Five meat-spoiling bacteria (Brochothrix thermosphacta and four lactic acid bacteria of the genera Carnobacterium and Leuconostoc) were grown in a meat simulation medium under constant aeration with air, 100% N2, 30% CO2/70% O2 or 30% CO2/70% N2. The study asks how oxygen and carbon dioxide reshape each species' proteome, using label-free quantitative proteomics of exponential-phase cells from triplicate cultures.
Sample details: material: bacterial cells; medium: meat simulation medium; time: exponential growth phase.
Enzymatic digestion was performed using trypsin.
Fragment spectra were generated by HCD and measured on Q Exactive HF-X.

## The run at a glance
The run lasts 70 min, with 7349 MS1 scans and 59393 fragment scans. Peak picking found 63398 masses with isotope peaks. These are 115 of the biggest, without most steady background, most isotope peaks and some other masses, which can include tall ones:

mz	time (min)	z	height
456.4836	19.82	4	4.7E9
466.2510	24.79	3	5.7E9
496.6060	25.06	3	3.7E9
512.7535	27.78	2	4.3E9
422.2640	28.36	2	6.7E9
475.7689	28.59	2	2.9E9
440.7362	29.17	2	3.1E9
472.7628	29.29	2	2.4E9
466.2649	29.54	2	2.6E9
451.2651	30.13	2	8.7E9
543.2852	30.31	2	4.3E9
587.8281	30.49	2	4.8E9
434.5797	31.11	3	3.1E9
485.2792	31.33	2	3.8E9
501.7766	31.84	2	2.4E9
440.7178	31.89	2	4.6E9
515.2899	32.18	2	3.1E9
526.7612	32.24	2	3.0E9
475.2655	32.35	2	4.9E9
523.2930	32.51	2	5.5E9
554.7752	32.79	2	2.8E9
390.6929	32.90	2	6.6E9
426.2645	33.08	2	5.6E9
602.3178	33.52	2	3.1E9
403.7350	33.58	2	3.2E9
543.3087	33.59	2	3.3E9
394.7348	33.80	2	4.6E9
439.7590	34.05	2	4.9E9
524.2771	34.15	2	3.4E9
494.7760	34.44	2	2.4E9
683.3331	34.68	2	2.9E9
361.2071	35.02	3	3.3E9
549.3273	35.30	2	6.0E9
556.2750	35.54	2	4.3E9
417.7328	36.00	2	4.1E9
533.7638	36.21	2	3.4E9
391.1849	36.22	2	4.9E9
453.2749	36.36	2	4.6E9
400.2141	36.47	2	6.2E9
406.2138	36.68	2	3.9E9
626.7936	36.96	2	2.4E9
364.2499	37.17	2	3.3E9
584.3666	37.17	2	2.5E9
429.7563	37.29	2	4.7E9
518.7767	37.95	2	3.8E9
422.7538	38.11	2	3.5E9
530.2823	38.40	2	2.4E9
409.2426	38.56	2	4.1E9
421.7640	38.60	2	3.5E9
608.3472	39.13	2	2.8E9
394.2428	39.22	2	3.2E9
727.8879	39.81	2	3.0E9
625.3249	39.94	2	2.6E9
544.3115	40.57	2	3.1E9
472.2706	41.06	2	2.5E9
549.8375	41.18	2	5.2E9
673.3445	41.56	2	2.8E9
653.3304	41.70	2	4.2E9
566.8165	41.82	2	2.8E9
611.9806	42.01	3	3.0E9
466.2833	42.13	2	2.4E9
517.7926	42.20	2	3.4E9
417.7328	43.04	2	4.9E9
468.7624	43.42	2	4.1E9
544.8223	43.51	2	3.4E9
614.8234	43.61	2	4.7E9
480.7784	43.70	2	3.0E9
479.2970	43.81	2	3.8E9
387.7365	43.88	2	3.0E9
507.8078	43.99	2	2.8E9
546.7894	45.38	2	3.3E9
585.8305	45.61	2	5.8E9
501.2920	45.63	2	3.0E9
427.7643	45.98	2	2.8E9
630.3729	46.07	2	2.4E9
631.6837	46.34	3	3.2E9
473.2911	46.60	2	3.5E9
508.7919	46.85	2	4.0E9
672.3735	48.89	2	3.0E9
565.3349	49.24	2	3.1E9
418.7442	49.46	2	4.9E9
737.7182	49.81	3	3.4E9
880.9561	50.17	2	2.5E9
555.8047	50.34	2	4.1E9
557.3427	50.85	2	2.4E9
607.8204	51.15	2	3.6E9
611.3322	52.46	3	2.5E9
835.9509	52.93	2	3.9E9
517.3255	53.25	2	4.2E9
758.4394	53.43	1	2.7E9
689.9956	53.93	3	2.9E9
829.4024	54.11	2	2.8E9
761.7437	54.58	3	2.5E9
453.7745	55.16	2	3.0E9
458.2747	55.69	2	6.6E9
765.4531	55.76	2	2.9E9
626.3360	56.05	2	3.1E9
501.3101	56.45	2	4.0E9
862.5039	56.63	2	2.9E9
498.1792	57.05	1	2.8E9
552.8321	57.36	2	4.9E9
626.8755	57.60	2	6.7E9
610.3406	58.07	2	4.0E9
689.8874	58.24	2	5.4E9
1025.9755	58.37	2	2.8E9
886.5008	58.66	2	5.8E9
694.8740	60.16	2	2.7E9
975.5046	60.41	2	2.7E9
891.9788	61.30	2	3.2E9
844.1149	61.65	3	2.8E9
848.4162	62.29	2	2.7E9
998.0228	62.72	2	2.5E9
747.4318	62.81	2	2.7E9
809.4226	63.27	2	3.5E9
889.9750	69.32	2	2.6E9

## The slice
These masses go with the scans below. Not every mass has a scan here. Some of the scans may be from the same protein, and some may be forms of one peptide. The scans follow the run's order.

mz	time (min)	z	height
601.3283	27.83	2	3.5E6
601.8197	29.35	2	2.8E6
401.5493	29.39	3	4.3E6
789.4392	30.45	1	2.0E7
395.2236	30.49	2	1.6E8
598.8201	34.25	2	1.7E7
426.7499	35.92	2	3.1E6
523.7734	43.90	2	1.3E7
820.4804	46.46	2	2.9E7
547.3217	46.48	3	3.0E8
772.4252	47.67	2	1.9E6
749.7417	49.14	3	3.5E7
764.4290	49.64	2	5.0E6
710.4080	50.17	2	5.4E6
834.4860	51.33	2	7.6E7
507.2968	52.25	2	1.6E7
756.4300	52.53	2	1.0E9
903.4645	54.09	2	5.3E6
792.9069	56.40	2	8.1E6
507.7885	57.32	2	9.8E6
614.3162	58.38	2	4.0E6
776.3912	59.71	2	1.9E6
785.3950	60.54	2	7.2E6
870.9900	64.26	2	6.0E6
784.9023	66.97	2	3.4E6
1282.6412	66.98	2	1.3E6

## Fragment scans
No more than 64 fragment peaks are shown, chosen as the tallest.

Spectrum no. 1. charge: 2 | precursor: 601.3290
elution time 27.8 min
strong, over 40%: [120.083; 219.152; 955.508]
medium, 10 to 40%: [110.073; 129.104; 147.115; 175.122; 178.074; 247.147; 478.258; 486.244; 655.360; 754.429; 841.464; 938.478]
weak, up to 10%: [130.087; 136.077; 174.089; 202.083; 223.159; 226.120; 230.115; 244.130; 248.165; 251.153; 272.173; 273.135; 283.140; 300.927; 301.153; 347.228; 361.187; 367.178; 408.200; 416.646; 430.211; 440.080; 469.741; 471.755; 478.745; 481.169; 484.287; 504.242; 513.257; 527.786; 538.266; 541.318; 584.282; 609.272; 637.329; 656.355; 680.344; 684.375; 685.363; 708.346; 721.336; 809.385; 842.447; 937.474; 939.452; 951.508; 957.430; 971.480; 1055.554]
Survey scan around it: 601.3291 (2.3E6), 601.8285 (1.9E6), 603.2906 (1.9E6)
Labelled peaks:
  147.115 y1
  248.165 y2
  347.228 y3
  484.287 y4
  541.318 y5
  655.360 y6
  754.429 y7
  841.464 y8
  955.508 y9
  478.258 y9^2+
  527.786 y10^2+
  247.147 b2
  361.187 b3
  1055.554 b10
  129.104 y1-H2O
  130.087 y1-NH3
  938.478 y9-NH3
  469.741 y9-NH3^2+
  430.211 b4-H2O
  937.474 b9-NH3
  219.152 a2
  174.089 int NS-CO
  202.083 int NS
  301.153 int VNS
  110.073 imm(H)
  120.083 imm(F)
Top candidate: FVNSVNGHVTK
Est. probability: 99%
Competing matches: none in contention
Source protein: GTP diphosphokinase (KIJ12_02345, A0A9Q3SX77)

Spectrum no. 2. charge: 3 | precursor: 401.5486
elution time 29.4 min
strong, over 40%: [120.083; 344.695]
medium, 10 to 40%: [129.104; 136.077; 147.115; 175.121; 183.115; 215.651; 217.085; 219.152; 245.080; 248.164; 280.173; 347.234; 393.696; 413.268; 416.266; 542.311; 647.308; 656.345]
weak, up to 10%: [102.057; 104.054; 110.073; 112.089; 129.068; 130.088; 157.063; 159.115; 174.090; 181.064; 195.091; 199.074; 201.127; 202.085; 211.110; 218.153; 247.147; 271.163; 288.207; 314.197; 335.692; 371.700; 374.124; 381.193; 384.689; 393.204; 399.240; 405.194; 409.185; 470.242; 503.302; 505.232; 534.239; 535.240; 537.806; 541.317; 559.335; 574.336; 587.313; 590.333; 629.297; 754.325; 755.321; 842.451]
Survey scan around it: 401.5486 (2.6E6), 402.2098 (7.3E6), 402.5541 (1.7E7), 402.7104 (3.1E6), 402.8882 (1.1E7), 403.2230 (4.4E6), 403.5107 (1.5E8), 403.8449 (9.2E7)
Relative to scan 1, the neutral mass is about 0.98 Da heavier. Recurring here: that scan's b2, y1, y2, y3 and y5. Moved by the same mass: scan 1's y6 to 656.345, y8 to 842.451.
Labelled peaks:
  147.115 y1
  248.164 y2
  347.234 y3
  541.317 y5
  271.163 y5^2+
  656.345 y6
  842.451 y8
  247.147 b2
  129.104 y1-H2O
  130.088 y1-NH3
  219.152 a2
  110.073 imm(H)
  120.083 imm(F)
Top candidate: FVNSVN(deam)GHVTK
Est. probability: 95%
Competing matches: none in contention
Source protein: GTP diphosphokinase (KIJ12_02345, A0A9Q3SX77)

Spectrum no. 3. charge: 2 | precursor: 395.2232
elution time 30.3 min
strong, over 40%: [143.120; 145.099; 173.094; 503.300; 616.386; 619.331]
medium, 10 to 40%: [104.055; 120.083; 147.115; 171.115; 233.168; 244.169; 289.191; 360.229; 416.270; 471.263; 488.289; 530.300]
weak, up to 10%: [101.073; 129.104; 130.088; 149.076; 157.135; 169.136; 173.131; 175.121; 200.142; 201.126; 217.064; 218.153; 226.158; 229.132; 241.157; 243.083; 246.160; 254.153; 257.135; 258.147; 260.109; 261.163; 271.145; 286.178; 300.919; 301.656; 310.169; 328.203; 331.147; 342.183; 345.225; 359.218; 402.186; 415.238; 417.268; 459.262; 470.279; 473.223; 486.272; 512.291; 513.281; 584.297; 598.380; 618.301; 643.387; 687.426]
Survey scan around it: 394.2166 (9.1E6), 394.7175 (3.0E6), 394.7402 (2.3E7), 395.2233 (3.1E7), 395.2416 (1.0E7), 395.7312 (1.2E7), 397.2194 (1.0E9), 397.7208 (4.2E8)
Labelled peaks:
  147.115 y1
  218.153 y2
  289.191 y3
  360.229 y4
  488.289 y5
  619.331 y6
  310.169 y6^2+
  171.115 b2
  129.104 y1-H2O
  130.088 y1-NH3
  200.142 y2-H2O
  201.126 y2-NH3
  471.263 y5-NH3
  301.656 y6-NH3^2+
  143.120 a2
  271.145 int QAA
  331.147 int MQA
  342.183 int QAAA
  402.186 int MQAA
  101.073 imm(Q)
  104.055 imm(M)
Top candidate: GLMQAAAK
Est. probability: 99%
Competing matches: none in contention
Source protein: 2,3-butanediol dehydrogenase, S-alcohol forming, (S)-acetoin-specific (C122C_1920, A0A9Q3XTX1)
Apparently also in the isolation window: TAISAVAR (2+, m/z 394.74): b2 173.094, y1 175.121, y2 246.160, b3 286.178, y5 503.300, y6 616.386, y7 687.426

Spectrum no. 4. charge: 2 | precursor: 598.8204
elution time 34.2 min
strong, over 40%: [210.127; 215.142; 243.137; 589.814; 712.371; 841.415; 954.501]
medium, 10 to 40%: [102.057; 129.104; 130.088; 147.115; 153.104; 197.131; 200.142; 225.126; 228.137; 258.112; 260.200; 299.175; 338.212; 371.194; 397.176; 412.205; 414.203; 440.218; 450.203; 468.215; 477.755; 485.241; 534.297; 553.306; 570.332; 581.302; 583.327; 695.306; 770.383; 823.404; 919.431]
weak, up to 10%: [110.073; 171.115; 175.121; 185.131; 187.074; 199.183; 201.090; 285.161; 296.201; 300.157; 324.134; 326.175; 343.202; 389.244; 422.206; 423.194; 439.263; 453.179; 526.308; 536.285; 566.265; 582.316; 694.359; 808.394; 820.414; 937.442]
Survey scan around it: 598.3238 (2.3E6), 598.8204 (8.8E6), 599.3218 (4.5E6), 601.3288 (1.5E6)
Labelled peaks:
  147.115 y1
  260.200 y2
  389.244 y3
  526.308 y4
  583.327 y5
  712.371 y6
  841.415 y7
  954.501 y8
  477.755 y8^2+
  534.297 y9^2+
  243.137 b2
  808.394 b7
  937.442 b8
  129.104 y1-H2O
  130.088 y1-NH3
  694.359 y6-H2O
  823.404 y7-H2O
  412.205 y7-H2O^2+
  225.126 b2-H2O
  338.212 b3-H2O
  919.431 b8-H2O
  102.057 a1
  215.142 a2
  589.814 precursor-H2O^2+
  187.074 int EG
  324.134 int EGH
  453.179 int EEGH
  110.073 imm(H)
Top candidate: ELLEEGHEIK
Est. probability: 99%
Competing matches: none in contention
Source protein: GTP diphosphokinase (KIJ12_02345, A0A9Q3SX77)

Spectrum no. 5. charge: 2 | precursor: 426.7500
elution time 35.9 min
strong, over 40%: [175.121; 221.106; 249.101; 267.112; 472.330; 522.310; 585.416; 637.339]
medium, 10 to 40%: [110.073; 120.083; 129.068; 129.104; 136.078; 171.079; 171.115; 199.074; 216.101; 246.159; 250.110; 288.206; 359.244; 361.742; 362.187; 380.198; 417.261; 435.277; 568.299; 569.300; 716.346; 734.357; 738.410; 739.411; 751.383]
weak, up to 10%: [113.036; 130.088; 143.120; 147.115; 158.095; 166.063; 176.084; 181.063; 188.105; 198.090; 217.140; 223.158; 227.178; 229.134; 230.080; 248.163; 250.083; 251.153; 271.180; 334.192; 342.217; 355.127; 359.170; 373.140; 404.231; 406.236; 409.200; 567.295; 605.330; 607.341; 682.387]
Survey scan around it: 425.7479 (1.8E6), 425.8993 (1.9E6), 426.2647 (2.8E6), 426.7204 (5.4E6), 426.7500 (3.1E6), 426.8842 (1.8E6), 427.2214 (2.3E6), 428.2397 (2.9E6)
Labelled peaks:
  147.115 y1
  248.163 y2
  406.236 y4
  569.300 y5
  682.387 y6
  739.411 y7
  171.115 b2
  605.330 b6
  129.104 y1-H2O
  130.088 y1-NH3
  143.120 a2
  136.078 imm(Y)
Top candidate: LGIYSATK
Est. probability: 90%
Competing matches: none in contention
Source protein: 2,3-butanediol dehydrogenase, S-alcohol forming, (S)-acetoin-specific (C122C_1920, A0A9Q3XTX1)

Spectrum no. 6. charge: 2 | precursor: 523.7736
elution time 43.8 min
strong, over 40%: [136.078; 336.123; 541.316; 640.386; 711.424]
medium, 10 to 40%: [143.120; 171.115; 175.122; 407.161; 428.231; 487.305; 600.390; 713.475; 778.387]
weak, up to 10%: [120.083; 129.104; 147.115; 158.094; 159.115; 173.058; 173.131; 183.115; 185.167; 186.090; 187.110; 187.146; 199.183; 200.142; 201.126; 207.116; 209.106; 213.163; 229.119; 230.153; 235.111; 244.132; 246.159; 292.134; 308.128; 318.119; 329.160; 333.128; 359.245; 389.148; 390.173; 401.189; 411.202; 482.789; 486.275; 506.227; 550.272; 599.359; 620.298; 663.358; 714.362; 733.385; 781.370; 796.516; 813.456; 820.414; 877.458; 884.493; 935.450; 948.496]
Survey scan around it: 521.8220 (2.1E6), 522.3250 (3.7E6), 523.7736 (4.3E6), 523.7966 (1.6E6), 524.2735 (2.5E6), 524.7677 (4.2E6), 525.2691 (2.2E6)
Labelled peaks:
  175.122 y1
  329.160 y3
  428.231 y4
  541.316 y5
  640.386 y6
  711.424 y7
  173.058 b2
  336.123 b3
  407.161 b4
  506.227 b5
  158.094 y1-NH3
  411.202 y4-NH3
  389.148 b4-H2O
  308.128 a3
  143.120 int AV-CO
  171.115 int AV
  185.167 int VI-CO
  207.116 int YA-CO
  213.163 int VI
  235.111 int YA
  292.134 int GYA
  136.078 imm(Y)
Top candidate: DGYAVIVN(-nh3)GR
Est. probability: 70%
Competing matches: anything else (confidence 30%)
Source protein: 2,3-butanediol dehydrogenase, S-alcohol forming, (S)-acetoin-specific (C122C_1920, A0A9Q3XTX1), if the peptide is right

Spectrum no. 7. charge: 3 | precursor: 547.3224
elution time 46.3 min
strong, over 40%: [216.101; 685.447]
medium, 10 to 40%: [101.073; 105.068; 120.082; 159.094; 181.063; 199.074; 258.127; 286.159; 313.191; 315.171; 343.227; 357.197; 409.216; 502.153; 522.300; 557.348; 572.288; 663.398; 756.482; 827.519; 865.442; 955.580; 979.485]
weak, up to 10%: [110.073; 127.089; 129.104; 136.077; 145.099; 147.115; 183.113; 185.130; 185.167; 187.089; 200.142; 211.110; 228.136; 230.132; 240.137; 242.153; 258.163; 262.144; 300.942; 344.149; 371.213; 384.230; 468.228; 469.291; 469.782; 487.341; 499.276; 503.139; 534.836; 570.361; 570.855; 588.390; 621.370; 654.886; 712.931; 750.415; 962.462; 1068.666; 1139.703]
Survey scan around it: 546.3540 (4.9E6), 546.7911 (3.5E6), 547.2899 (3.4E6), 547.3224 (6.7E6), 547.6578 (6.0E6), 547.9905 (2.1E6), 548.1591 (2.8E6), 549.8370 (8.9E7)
Labelled peaks:
  147.115 y1
  487.341 y4
  588.390 y5
  685.447 y6
  343.227 y6^2+
  756.482 y7
  827.519 y8
  955.580 y9
  1068.666 y10
  534.836 y10^2+
  1139.703 y11
  570.361 y11^2+
  663.398 y12^2+
  712.931 y13^2+
  216.101 b2
  315.171 b3
  572.288 b5
  129.104 y1-H2O
  200.142 y3-NH3^2+
  469.291 y9-H2O^2+
  469.782 y9-NH3^2+
  654.886 y12-NH3^2+
  199.074 b2-NH3
  185.130 int AL
  230.132 int WA-CO
  240.137 int AAP
  242.153 int LQ
  258.127 int WA
  258.163 int VW-CO
  286.159 int VW
  313.191 int ALQ
  357.197 int VWA
  371.213 int WAL
  384.230 int ALQA
  499.276 int WALQ
  101.073 imm(Q)
  159.094 imm(W)
Top candidate: SQVWALQAAPTALRK
Est. probability: 99%
Competing matches: none in contention
Source protein: 2,3-butanediol dehydrogenase, S-alcohol forming, (S)-acetoin-specific (C122C_1920, A0A9Q3XTX1)
Apparently also in the isolation window: INDEVLFDK (2+, m/z 546.79): b2 228.136, y2 262.144, y3 409.216, y4 522.300, y5 621.370, y6 750.415, y7 865.442, y8 979.485

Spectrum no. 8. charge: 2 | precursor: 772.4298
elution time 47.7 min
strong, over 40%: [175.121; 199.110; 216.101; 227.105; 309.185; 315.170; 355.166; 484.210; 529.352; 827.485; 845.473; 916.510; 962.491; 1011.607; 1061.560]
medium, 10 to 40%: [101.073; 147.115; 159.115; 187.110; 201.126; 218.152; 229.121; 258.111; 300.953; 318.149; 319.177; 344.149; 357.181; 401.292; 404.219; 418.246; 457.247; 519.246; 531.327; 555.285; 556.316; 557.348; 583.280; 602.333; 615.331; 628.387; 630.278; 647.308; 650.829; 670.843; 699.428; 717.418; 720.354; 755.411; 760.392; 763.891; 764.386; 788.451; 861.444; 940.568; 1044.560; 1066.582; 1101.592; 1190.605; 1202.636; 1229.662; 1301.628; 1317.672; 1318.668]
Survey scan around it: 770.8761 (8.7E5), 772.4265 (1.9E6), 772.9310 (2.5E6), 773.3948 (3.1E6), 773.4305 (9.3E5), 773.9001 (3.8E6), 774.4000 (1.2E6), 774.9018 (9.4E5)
Labelled peaks:
  175.121 y1
  557.348 y5
  628.387 y6
  699.428 y7
  827.485 y8
  940.568 y9
  1011.607 y10
  216.101 b2
  315.170 b3
  101.073 imm(Q)
Top candidate: SQVW(diox)ALQAAPTALR
Est. probability: 90%
Competing matches: none in contention
Source protein: 2,3-butanediol dehydrogenase, S-alcohol forming, (S)-acetoin-specific (C122C_1920, A0A9Q3XTX1)

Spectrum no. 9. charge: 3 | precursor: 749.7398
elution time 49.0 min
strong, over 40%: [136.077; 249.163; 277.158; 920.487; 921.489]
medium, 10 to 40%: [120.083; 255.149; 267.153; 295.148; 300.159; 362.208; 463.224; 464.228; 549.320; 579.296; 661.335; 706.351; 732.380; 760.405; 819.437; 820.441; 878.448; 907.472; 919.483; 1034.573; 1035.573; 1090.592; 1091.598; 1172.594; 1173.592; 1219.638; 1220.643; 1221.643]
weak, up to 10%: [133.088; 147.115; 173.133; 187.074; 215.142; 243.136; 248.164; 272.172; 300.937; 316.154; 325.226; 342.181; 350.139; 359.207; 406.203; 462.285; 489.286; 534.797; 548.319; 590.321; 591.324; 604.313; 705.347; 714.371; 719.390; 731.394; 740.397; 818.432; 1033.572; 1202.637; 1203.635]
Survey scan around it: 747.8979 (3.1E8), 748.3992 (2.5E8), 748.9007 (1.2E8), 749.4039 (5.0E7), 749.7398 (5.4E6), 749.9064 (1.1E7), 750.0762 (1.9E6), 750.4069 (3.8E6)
Labelled peaks:
  489.286 y4
  604.313 y5
  661.335 y6
  760.405 y7
  907.472 y8
  534.797 b11^2+
  920.487 b19-NH3^2+
  120.083 imm(F)
Top candidate: VVNKIEAAGGEASLFVGDVQSR picked at isotope +1
Est. probability: 90%
Competing matches: none in contention
Source protein: 2,3-butanediol dehydrogenase, S-alcohol forming, (S)-acetoin-specific (C122C_1920, A0A9Q3XTX1)

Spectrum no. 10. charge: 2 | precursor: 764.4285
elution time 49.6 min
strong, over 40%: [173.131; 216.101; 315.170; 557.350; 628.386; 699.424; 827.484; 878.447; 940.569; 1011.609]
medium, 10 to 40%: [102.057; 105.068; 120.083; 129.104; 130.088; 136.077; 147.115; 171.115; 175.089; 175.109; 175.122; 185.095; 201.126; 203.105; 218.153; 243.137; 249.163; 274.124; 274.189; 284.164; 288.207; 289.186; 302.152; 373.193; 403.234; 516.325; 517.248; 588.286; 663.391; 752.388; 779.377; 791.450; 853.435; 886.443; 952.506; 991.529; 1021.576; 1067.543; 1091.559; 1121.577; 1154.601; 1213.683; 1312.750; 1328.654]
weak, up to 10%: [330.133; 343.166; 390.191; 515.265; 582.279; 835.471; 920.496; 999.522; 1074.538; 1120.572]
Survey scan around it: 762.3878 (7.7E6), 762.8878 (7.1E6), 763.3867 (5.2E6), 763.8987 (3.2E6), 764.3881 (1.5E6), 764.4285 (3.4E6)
Compared with scan 8, this peptide measures about 16.00 Da lighter. Shared peaks include that scan's b3, y1, y5, y6, y7, y8, y9 and y10.
Labelled peaks:
  175.122 y1
  288.207 y2
  557.350 y5
  628.386 y6
  699.424 y7
  827.484 y8
  940.569 y9
  1011.609 y10
  1213.683 y11
  1312.750 y12
  216.101 b2
  315.170 b3
  517.248 b4
  588.286 b5
  274.124 int W(ox)A
  302.152 int VW(ox)
  373.193 int VW(ox)A
  515.265 int W(ox)ALQ
Top candidate: SQVW(ox)ALQAAPTALR
Est. probability: 90%
Competing matches: none in contention
Source protein: 2,3-butanediol dehydrogenase, S-alcohol forming, (S)-acetoin-specific (C122C_1920, A0A9Q3XTX1)

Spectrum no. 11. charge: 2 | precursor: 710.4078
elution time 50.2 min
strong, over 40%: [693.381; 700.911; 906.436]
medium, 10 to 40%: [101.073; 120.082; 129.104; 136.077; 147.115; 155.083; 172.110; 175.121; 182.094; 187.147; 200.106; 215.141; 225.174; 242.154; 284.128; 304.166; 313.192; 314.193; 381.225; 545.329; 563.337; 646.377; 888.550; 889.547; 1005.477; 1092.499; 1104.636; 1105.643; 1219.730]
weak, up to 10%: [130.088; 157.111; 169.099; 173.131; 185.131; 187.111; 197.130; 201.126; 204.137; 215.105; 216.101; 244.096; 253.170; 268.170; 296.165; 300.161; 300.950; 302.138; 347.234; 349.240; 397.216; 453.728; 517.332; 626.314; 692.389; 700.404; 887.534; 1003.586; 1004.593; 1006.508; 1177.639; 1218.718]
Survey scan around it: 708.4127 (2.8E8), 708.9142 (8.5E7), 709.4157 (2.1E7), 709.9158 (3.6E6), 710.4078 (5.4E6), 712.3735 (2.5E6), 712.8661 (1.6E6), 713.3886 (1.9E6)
Labelled peaks: none made
Top candidate: unidentified

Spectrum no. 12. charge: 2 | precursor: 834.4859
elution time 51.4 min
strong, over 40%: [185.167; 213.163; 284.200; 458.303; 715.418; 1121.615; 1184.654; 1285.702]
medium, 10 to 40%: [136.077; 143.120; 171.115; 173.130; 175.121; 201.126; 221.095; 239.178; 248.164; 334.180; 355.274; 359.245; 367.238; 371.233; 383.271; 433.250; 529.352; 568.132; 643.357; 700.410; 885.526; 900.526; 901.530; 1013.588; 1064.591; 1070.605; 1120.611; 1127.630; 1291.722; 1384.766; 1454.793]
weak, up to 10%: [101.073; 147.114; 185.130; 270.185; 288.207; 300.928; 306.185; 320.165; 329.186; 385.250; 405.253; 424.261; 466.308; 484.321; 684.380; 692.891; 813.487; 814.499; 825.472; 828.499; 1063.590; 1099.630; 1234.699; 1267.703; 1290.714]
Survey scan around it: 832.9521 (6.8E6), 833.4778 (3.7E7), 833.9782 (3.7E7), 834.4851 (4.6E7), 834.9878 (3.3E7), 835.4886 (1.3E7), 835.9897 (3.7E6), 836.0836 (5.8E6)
Labelled peaks:
  175.121 y1
  288.207 y2
  359.245 y3
  529.352 y5
  715.418 y7
  828.499 y8
  885.526 y9
  1013.588 y10
  1070.605 y11
  1127.630 y12
  1184.654 y13
  1285.702 y14
  643.357 y14^2+
  1384.766 y15
  692.891 y15^2+
  171.115 b2
  284.200 b3
  383.271 b4
  484.321 b5
  1267.703 y14-H2O
  684.380 y15-NH3^2+
  466.308 b5-H2O
  1121.615 b13-H2O
  1291.722 b15-H2O
  143.120 a2
  355.274 a4
  173.130 int VT-CO
  185.130 int AI
  201.126 int VT
  371.233 int IVTG
  385.250 int AIVT
  101.073 imm(Q)
Top candidate: VAIVTGGGQGIGEGIALR
Est. probability: 99%
Competing matches: none in contention
Source protein: 2,3-butanediol dehydrogenase, S-alcohol forming, (S)-acetoin-specific (C122C_1920, A0A9Q3XTX1)
Apparently also in the isolation window: IVYGIGYSLNQPITK (2+, m/z 833.48): y1 147.114, b2 213.163, y2 248.164, b4 433.250, y4 458.303, y6 700.410, y8 900.526, y9 1063.590, y10 1120.611, y12 1290.714

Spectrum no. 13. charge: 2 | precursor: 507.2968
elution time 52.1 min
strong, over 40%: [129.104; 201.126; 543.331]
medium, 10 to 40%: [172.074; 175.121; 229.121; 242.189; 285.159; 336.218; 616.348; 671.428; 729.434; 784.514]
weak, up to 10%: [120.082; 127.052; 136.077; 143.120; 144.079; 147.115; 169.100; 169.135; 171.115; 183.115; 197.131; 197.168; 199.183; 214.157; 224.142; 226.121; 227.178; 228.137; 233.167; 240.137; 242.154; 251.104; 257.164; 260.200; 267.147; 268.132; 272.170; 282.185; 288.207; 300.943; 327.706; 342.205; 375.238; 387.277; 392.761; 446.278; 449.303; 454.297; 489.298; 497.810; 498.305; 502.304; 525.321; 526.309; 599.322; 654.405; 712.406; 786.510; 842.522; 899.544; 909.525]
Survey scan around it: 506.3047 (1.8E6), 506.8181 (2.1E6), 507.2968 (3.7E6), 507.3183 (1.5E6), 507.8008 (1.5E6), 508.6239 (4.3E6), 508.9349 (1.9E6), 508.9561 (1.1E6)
Labelled peaks:
  175.121 y1
  288.207 y2
  387.277 y3
  502.304 y4
  616.348 y5
  729.434 y6
  842.522 y7
  899.544 y8
  172.074 b2
  285.159 b3
  599.322 y5-NH3
  712.406 y6-NH3
  267.147 b3-H2O
  268.132 b3-NH3
  144.079 a2
  257.164 a3
Top candidate: NGLLNDVLR
Est. probability: 99%
Competing matches: none in contention
Source protein: GTP diphosphokinase (KIJ12_02345, A0A9Q3SX77)

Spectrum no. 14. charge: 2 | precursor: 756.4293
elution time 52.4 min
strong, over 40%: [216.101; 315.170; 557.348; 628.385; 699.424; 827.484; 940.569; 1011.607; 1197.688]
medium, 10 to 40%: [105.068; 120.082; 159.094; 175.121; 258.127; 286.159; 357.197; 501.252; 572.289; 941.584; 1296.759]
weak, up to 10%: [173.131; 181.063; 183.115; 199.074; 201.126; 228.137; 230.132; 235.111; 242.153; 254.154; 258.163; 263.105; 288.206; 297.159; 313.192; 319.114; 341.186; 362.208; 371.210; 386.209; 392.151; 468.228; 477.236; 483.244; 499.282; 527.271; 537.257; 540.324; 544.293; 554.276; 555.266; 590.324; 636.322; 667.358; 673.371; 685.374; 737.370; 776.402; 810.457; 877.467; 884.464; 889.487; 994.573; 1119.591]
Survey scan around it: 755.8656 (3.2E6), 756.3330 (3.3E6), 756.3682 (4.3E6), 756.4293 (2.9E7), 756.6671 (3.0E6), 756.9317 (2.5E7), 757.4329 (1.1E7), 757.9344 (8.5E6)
Against scan 10, the neutral mass is about 16.00 Da lighter. The peaks in common include scan 10's y1, y2, y5, y6, y7, y8, y9 and y10. Moved by the same mass: scan 10's b4 to 501.252, b5 to 572.289, y11 to 1197.688, y12 to 1296.759.
Labelled peaks:
  175.121 y1
  288.206 y2
  557.348 y5
  628.385 y6
  699.424 y7
  827.484 y8
  940.569 y9
  1011.607 y10
  1197.688 y11
  1296.759 y12
  216.101 b2
  315.170 b3
  501.252 b4
  572.289 b5
  685.374 b6
  540.324 y5-NH3
  810.457 y8-NH3
  994.573 y10-NH3
  199.074 b2-NH3
  297.159 b3-H2O
  483.244 b4-H2O
  554.276 b5-H2O
  555.266 b5-NH3
  667.358 b6-H2O
  544.293 a5
  228.137 int QV
  230.132 int WA-CO
  242.153 int LQ
  258.127 int WA
  258.163 int VW-CO
  286.159 int VW
  313.192 int ALQ
  341.186 int AAPT
  357.197 int VWA
  371.210 int WAL
  159.094 imm(W)
Top candidate: SQVWALQAAPTALR
Est. probability: 99%
Competing matches: none in contention
Source protein: 2,3-butanediol dehydrogenase, S-alcohol forming, (S)-acetoin-specific (C122C_1920, A0A9Q3XTX1)
Apparently also in the isolation window: FDETELWIDNTK (2+, m/z 755.86): b2 263.105, y3 362.208, b3 392.151, y4 477.236, y5 590.324, y6 776.402, y7 889.487

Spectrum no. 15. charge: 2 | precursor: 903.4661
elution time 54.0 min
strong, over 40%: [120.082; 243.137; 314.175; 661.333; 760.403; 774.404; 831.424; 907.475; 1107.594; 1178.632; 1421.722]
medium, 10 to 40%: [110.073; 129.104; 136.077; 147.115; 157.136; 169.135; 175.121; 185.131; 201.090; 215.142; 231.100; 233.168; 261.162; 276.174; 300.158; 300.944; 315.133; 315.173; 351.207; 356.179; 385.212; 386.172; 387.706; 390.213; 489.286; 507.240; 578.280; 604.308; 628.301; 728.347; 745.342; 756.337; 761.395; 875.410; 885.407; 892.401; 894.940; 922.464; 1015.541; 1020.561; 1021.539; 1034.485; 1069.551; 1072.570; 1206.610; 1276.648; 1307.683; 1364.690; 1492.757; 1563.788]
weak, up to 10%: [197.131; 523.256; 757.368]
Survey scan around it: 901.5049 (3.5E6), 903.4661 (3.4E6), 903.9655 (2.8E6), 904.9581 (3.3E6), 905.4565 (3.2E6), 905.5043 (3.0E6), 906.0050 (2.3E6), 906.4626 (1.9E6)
Labelled peaks:
  175.121 y1
  390.213 y3
  489.286 y4
  604.308 y5
  661.333 y6
  760.403 y7
  907.475 y8
  1020.561 y9
  1107.594 y10
  1178.632 y11
  1307.683 y12
  1364.690 y13
  1421.722 y14
  1492.757 y15
  1563.788 y16
  243.137 b2
  314.175 b3
  385.212 b4
  628.301 b7
  215.142 a2
  201.090 int EA
  233.168 int LF-CO
  261.162 int LF
  315.133 int AGGE
  315.173 int VQS
  120.082 imm(F)
Top candidate: IEAAGGEASLFVGDVQSR
Est. probability: 99%
Competing matches: none in contention
Source protein: 2,3-butanediol dehydrogenase, S-alcohol forming, (S)-acetoin-specific (C122C_1920, A0A9Q3XTX1)

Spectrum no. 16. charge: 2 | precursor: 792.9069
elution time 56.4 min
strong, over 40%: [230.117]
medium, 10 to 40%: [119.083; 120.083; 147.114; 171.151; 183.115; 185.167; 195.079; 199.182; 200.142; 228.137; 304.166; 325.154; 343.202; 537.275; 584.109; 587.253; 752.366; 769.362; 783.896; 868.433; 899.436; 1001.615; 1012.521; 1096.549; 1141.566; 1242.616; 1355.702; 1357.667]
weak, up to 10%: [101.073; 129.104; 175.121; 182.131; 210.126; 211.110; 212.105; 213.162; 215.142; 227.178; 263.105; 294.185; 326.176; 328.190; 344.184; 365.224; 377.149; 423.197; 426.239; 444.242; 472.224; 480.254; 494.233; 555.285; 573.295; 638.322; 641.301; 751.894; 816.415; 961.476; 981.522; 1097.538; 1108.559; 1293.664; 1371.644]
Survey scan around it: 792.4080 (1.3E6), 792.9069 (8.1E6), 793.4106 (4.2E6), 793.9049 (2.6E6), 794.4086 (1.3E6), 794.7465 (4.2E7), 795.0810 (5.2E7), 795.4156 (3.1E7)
Labelled peaks:
  147.114 y1
  423.197 y3
  494.233 y4
  641.301 y5
  769.362 y6
  868.433 y7
  981.522 y8
  1096.549 y9
  1357.667 y11
  228.137 b2
  129.104 y1-H2O
  1293.664 y11-CH4SO
  210.126 b2-H2O
  211.110 b2-NH3
  325.154 b3-NH3
  472.224 b4-NH3
  587.253 b5-NH3
  101.073 a1
  200.142 a2
  783.896 precursor-H2O^2+
  328.190 int DLV
  377.149 int NFD
  120.083 imm(F)
Top candidate: QVNFDLVQFAM(ox)EK
Est. probability: 90%
Competing matches: none in contention
Source protein: 2,3-butanediol dehydrogenase, S-alcohol forming, (S)-acetoin-specific (C122C_1920, A0A9Q3XTX1)

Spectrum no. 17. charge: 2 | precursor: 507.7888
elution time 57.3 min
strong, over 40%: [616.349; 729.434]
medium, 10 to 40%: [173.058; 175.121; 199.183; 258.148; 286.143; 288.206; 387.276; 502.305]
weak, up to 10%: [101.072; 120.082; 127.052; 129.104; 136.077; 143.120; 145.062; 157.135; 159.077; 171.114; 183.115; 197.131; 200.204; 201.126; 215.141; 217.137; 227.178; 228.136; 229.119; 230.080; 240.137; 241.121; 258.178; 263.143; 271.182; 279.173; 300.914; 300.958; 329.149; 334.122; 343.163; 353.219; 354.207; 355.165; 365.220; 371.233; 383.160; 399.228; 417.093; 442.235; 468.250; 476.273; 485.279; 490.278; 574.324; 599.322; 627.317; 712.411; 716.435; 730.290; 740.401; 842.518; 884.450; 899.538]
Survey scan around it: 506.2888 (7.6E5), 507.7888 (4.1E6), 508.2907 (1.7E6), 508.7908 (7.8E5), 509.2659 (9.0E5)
Relative to scan 13, this peptide measures about 0.98 Da heavier. Recurring here: scan 13's y1, y2, y3, y4, y5, y6, y7 and y8. Moved by the same mass: that scan's b2 to 173.058, b3 to 286.143.
Labelled peaks:
  175.121 y1
  288.206 y2
  387.276 y3
  502.305 y4
  616.349 y5
  729.434 y6
  365.220 y6^2+
  842.518 y7
  899.538 y8
  173.058 b2
  286.143 b3
  399.228 b4
  271.182 y2-NH3
  485.279 y4-NH3
  599.322 y5-NH3
  712.411 y6-NH3
  145.062 a2
  258.148 a3
  371.233 a4
  143.120 int GL-CO
  171.114 int GL
  199.183 int LL-CO
  227.178 int LL
  228.136 int LN
  230.080 int ND
  329.149 int NDV
  343.163 int LND
  442.235 int LNDV
Top candidate: N(deam)GLLNDVLR
Est. probability: 99%
Competing matches: none in contention
Source protein: GTP diphosphokinase (KIJ12_02345, A0A9Q3SX77)

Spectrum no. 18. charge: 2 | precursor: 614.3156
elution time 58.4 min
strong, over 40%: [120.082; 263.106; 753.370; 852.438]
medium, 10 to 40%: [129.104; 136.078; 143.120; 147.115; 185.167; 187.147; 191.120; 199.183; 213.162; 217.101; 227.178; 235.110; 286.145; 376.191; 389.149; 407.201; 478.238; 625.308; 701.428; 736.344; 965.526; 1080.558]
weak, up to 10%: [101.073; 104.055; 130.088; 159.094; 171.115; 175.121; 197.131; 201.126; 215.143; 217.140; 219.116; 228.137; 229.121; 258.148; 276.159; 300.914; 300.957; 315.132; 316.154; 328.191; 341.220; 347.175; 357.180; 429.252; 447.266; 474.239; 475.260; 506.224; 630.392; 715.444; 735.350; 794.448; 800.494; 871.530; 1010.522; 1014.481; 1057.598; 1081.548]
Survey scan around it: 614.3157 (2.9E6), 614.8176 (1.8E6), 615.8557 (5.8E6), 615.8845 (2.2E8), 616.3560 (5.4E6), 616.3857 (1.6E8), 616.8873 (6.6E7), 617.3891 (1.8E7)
Labelled peaks:
  147.115 y1
  276.159 y2
  407.201 y3
  478.238 y4
  625.308 y5
  753.370 y6
  852.438 y7
  965.526 y8
  1080.558 y9
  263.106 b2
  376.191 b3
  475.260 b4
  129.104 y1-H2O
  130.088 y1-NH3
  258.148 y2-H2O
  736.344 y6-NH3
  235.110 a2
  447.266 a4
  185.167 int LV-CO
  191.120 int FA-CO
  201.126 int DL-CO
  213.162 int LV
  219.116 int FA
  228.137 int VQ
  229.121 int DL
  328.191 int DLV
  341.220 int LVQ
  347.175 int QFA
  101.073 imm(Q)
  104.055 imm(M)
  120.082 imm(F)
Top candidate: FDLVQFAMEK
Est. probability: 99%
Competing matches: none in contention
Source protein: 2,3-butanediol dehydrogenase, S-alcohol forming, (S)-acetoin-specific (C122C_1920, A0A9Q3XTX1)

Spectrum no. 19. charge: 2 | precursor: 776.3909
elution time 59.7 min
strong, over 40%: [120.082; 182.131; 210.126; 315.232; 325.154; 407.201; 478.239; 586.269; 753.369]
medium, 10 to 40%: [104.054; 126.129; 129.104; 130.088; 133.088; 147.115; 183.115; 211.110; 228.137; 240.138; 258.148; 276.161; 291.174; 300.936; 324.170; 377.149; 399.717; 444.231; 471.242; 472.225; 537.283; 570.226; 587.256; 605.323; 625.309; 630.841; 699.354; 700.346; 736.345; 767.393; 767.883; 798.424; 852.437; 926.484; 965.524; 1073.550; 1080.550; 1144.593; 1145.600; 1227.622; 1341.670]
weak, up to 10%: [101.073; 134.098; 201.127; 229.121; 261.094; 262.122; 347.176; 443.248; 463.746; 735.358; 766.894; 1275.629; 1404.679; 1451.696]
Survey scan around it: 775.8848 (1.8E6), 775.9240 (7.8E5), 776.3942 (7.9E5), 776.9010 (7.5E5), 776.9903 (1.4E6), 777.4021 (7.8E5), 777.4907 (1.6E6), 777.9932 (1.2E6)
Against scan 18, this peptide measures about 324.15 Da heavier. The peaks in common include scan 18's y2, y3, y4, y5, y6, y7, y8 and y9. Moved by the same mass: that scan's b2 to 587.256 (b5 here).
Labelled peaks:
  147.115 y1
  276.161 y2
  407.201 y3
  478.239 y4
  625.309 y5
  753.369 y6
  852.437 y7
  965.524 y8
  1080.550 y9
  1227.622 y10
  1341.670 y11
  211.110 b2
  325.154 b3
  472.225 b4
  587.256 b5
  129.104 y1-H2O
  130.088 y1-NH3
  258.148 y2-H2O
  735.358 y6-H2O
  736.345 y6-NH3
  570.226 b5-NH3
  183.115 a2
  444.231 a4
  201.127 int DL-CO
  228.137 int VQ
  229.121 int DL
  261.094 int ME
  262.122 int NF
  347.176 int QFA
  377.149 int NFD
  101.073 imm(Q)
  104.054 imm(M)
  120.082 imm(F)
Top candidate: (pyro)-QVNFDLVQFAMEK
Est. probability: 99%
Competing matches: none in contention
Source protein: 2,3-butanediol dehydrogenase, S-alcohol forming, (S)-acetoin-specific (C122C_1920, A0A9Q3XTX1)

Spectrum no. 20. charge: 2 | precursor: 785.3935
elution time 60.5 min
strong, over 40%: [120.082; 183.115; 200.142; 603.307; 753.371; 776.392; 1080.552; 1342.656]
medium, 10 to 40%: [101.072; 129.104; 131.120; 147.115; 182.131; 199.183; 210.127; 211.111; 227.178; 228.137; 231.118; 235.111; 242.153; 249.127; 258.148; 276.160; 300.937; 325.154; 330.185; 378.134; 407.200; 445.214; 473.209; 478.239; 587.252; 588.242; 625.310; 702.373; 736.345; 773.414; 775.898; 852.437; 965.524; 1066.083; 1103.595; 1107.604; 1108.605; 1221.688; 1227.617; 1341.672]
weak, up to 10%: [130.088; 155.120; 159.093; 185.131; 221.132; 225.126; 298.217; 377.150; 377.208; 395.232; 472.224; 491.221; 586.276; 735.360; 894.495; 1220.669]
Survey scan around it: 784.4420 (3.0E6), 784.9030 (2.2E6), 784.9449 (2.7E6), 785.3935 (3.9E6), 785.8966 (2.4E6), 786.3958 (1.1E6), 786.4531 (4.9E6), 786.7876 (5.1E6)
Compared with scan 16, the neutral mass is about 15.03 Da lighter. Recurring here: scan 16's b2 and y1. Moved by the same mass: that scan's y11 to 1342.656.
Labelled peaks:
  147.115 y1
  276.160 y2
  407.200 y3
  478.239 y4
  625.310 y5
  753.371 y6
  852.437 y7
  965.524 y8
  1080.552 y9
  1227.617 y10
  1342.656 y11
  228.137 b2
  129.104 y1-H2O
  130.088 y1-NH3
  258.148 y2-H2O
  735.360 y6-H2O
  736.345 y6-NH3
  210.127 b2-H2O
  211.111 b2-NH3
  325.154 b3-H2O
  472.224 b4-H2O
  473.209 b4-NH3
  587.252 b5-H2O
  588.242 b5-NH3
  101.072 a1
  200.142 a2
  776.392 precursor-H2O^2+
  378.134 int N(deam)FD
  491.221 int N(deam)FDL
  120.082 imm(F)
Top candidate: QVN(deam)FDLVQFAMEK
Est. probability: 99%
Competing matches: none in contention
Source protein: 2,3-butanediol dehydrogenase, S-alcohol forming, (S)-acetoin-specific (C122C_1920, A0A9Q3XTX1)

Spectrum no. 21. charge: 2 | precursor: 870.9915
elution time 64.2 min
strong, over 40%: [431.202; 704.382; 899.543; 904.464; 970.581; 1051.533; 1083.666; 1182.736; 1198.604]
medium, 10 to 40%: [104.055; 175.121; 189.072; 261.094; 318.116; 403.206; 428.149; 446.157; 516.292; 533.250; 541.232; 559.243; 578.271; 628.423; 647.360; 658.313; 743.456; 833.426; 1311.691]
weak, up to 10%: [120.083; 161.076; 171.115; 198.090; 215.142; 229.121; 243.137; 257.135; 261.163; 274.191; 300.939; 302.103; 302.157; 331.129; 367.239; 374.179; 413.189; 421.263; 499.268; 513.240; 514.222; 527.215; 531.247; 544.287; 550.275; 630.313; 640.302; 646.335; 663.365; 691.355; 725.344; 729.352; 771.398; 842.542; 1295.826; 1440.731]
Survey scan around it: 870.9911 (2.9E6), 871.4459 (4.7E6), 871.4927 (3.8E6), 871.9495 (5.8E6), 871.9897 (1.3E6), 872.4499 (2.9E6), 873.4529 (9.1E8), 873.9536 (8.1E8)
Labelled peaks:
  175.121 y1
  628.423 y5
  743.456 y6
  899.543 y8
  970.581 y9
  1083.666 y10
  1182.736 y11
  1295.826 y12
  331.129 b4
  446.157 b5
  559.243 b6
  658.313 b7
  771.398 b8
  198.090 b3-H2O
  428.149 b5-H2O
  541.232 b6-H2O
  640.302 b7-H2O
  531.247 a6
  630.313 a7
  302.103 int ADD
Top candidate: GSADDIVIAGVDNLLIR
Est. probability: 99%
Competing matches: none in contention
Source protein: GTP diphosphokinase (KIJ12_02345, A0A9Q3SX77)

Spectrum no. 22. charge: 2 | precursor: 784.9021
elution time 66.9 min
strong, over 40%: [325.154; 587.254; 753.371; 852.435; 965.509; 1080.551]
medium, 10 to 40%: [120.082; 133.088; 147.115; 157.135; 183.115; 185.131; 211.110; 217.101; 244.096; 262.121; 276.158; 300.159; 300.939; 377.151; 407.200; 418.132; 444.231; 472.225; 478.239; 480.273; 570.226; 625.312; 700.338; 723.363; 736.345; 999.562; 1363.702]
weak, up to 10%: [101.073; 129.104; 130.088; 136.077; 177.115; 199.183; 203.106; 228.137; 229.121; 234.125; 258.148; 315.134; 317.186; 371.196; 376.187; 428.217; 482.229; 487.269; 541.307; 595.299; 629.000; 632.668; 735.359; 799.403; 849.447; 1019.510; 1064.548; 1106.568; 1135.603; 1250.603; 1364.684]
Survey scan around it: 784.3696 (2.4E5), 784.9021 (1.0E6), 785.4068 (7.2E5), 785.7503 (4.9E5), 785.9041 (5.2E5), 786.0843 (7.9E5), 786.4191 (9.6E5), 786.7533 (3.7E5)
Against scan 20, the neutral mass is about 0.98 Da lighter. Shared peaks include that scan's y2, y3, y4, y5, y6, y7, y8 and y9.
Labelled peaks:
  147.115 y1
  276.158 y2
  407.200 y3
  478.239 y4
  625.312 y5
  753.371 y6
  852.435 y7
  965.509 y8
  1080.551 y9
  228.137 b2
  129.104 y1-H2O
  130.088 y1-NH3
  258.148 y2-H2O
  735.359 y6-H2O
  736.345 y6-NH3
  211.110 b2-NH3
  325.154 b3-NH3
  472.225 b4-NH3
  587.254 b5-NH3
  700.338 b6-NH3
  799.403 b7-NH3
  101.073 a1
  229.121 int DL
  234.125 int NF-CO
  262.121 int NF
  377.151 int NFD
  120.082 imm(F)
Top candidate: QVNFDLVQFAMEK
Est. probability: 99%
Competing matches: none in contention
Source protein: 2,3-butanediol dehydrogenase, S-alcohol forming, (S)-acetoin-specific (C122C_1920, A0A9Q3XTX1)

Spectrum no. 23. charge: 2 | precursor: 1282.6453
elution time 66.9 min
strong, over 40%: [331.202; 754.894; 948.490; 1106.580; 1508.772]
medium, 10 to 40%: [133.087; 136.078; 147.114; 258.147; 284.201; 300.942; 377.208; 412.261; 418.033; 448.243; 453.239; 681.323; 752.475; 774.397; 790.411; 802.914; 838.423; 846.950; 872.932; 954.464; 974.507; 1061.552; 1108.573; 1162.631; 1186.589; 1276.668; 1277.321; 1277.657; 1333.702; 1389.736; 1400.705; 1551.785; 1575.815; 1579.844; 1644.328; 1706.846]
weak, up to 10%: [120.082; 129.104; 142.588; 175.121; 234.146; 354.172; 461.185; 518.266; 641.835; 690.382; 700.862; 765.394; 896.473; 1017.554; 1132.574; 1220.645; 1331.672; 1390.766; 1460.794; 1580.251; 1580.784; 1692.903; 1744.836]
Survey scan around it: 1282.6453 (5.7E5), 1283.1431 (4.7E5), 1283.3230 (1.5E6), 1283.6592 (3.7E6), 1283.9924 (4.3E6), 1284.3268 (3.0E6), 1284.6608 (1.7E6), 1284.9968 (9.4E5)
Labelled peaks:
  175.121 y1
  518.266 y4
  681.323 y5
  948.490 y8
  1061.552 y9
  1162.631 y10
  1276.668 y11
  1389.736 y12
  1460.794 y13
  1575.815 y14
  1706.846 y15
  461.185 b4
  136.078 imm(Y)
Top candidate: NSMQLNGIMDALNTLPAVYDVER
Est. probability: 99%
Competing matches: none in contention
Source protein: GTP diphosphokinase (KIJ12_02345, A0A9Q3SX77)

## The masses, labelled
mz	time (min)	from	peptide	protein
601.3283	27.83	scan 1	FVNSVNGHVTK	GTP diphosphokinase (A0A9Q3SX77)
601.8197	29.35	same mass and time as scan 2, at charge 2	FVNSVN(deam)GHVTK	GTP diphosphokinase (A0A9Q3SX77)
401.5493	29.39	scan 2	FVNSVN(deam)GHVTK	GTP diphosphokinase (A0A9Q3SX77)
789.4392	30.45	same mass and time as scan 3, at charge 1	GLMQAAAK	2,3-butanediol dehydrogenase, S-alcohol forming, (S)-acetoin-specific (A0A9Q3XTX1)
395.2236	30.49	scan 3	GLMQAAAK	2,3-butanediol dehydrogenase, S-alcohol forming, (S)-acetoin-specific (A0A9Q3XTX1)
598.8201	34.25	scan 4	ELLEEGHEIK	GTP diphosphokinase (A0A9Q3SX77)
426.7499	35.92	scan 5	LGIYSATK	2,3-butanediol dehydrogenase, S-alcohol forming, (S)-acetoin-specific (A0A9Q3XTX1)
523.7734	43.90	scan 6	DGYAVIVN(-nh3)GR (uncertain)	2,3-butanediol dehydrogenase, S-alcohol forming, (S)-acetoin-specific (A0A9Q3XTX1), if the peptide is right
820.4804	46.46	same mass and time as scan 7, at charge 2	SQVWALQAAPTALRK	2,3-butanediol dehydrogenase, S-alcohol forming, (S)-acetoin-specific (A0A9Q3XTX1)
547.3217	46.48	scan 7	SQVWALQAAPTALRK	2,3-butanediol dehydrogenase, S-alcohol forming, (S)-acetoin-specific (A0A9Q3XTX1)
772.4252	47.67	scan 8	SQVW(diox)ALQAAPTALR	2,3-butanediol dehydrogenase, S-alcohol forming, (S)-acetoin-specific (A0A9Q3XTX1)
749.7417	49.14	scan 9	VVNKIEAAGGEASLFVGDVQSR picked at isotope +1	2,3-butanediol dehydrogenase, S-alcohol forming, (S)-acetoin-specific (A0A9Q3XTX1)
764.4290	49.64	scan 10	SQVW(ox)ALQAAPTALR	2,3-butanediol dehydrogenase, S-alcohol forming, (S)-acetoin-specific (A0A9Q3XTX1)
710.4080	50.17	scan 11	unlabelled	-
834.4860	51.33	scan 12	VAIVTGGGQGIGEGIALR	2,3-butanediol dehydrogenase, S-alcohol forming, (S)-acetoin-specific (A0A9Q3XTX1)
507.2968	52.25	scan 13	NGLLNDVLR	GTP diphosphokinase (A0A9Q3SX77)
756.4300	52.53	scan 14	SQVWALQAAPTALR	2,3-butanediol dehydrogenase, S-alcohol forming, (S)-acetoin-specific (A0A9Q3XTX1)
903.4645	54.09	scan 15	IEAAGGEASLFVGDVQSR	2,3-butanediol dehydrogenase, S-alcohol forming, (S)-acetoin-specific (A0A9Q3XTX1)
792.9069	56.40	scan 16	QVNFDLVQFAM(ox)EK	2,3-butanediol dehydrogenase, S-alcohol forming, (S)-acetoin-specific (A0A9Q3XTX1)
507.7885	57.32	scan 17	N(deam)GLLNDVLR	GTP diphosphokinase (A0A9Q3SX77)
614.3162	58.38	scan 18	FDLVQFAMEK	2,3-butanediol dehydrogenase, S-alcohol forming, (S)-acetoin-specific (A0A9Q3XTX1)
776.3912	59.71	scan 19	(pyro)-QVNFDLVQFAMEK	2,3-butanediol dehydrogenase, S-alcohol forming, (S)-acetoin-specific (A0A9Q3XTX1)
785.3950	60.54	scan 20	QVN(deam)FDLVQFAMEK	2,3-butanediol dehydrogenase, S-alcohol forming, (S)-acetoin-specific (A0A9Q3XTX1)
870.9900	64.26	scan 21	GSADDIVIAGVDNLLIR	GTP diphosphokinase (A0A9Q3SX77)
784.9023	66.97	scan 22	QVNFDLVQFAMEK	2,3-butanediol dehydrogenase, S-alcohol forming, (S)-acetoin-specific (A0A9Q3XTX1)
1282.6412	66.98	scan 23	NSMQLNGIMDALNTLPAVYDVER	GTP diphosphokinase (A0A9Q3SX77)

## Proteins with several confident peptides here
- Scans 1, 2, 4, 13, 17, 21 and 23: 5 peptides of GTP diphosphokinase (KIJ12_02345, A0A9Q3SX77). These scans cover residues 573-582, 594-610, 680-688, 696-706 and 720-742 of its 745 residues.
- Scans 3, 5, 7, 8, 9, 10, 12, 14, 15, 16, 18, 19, 20 and 22: 9 peptides of 2,3-butanediol dehydrogenase, S-alcohol forming, (S)-acetoin-specific (C122C_1920, A0A9Q3XTX1). These scans cover residues 5-22, 43-77, 114-128, 151-158 and 163-170 of its 258 residues. Scan 6 may belong here too.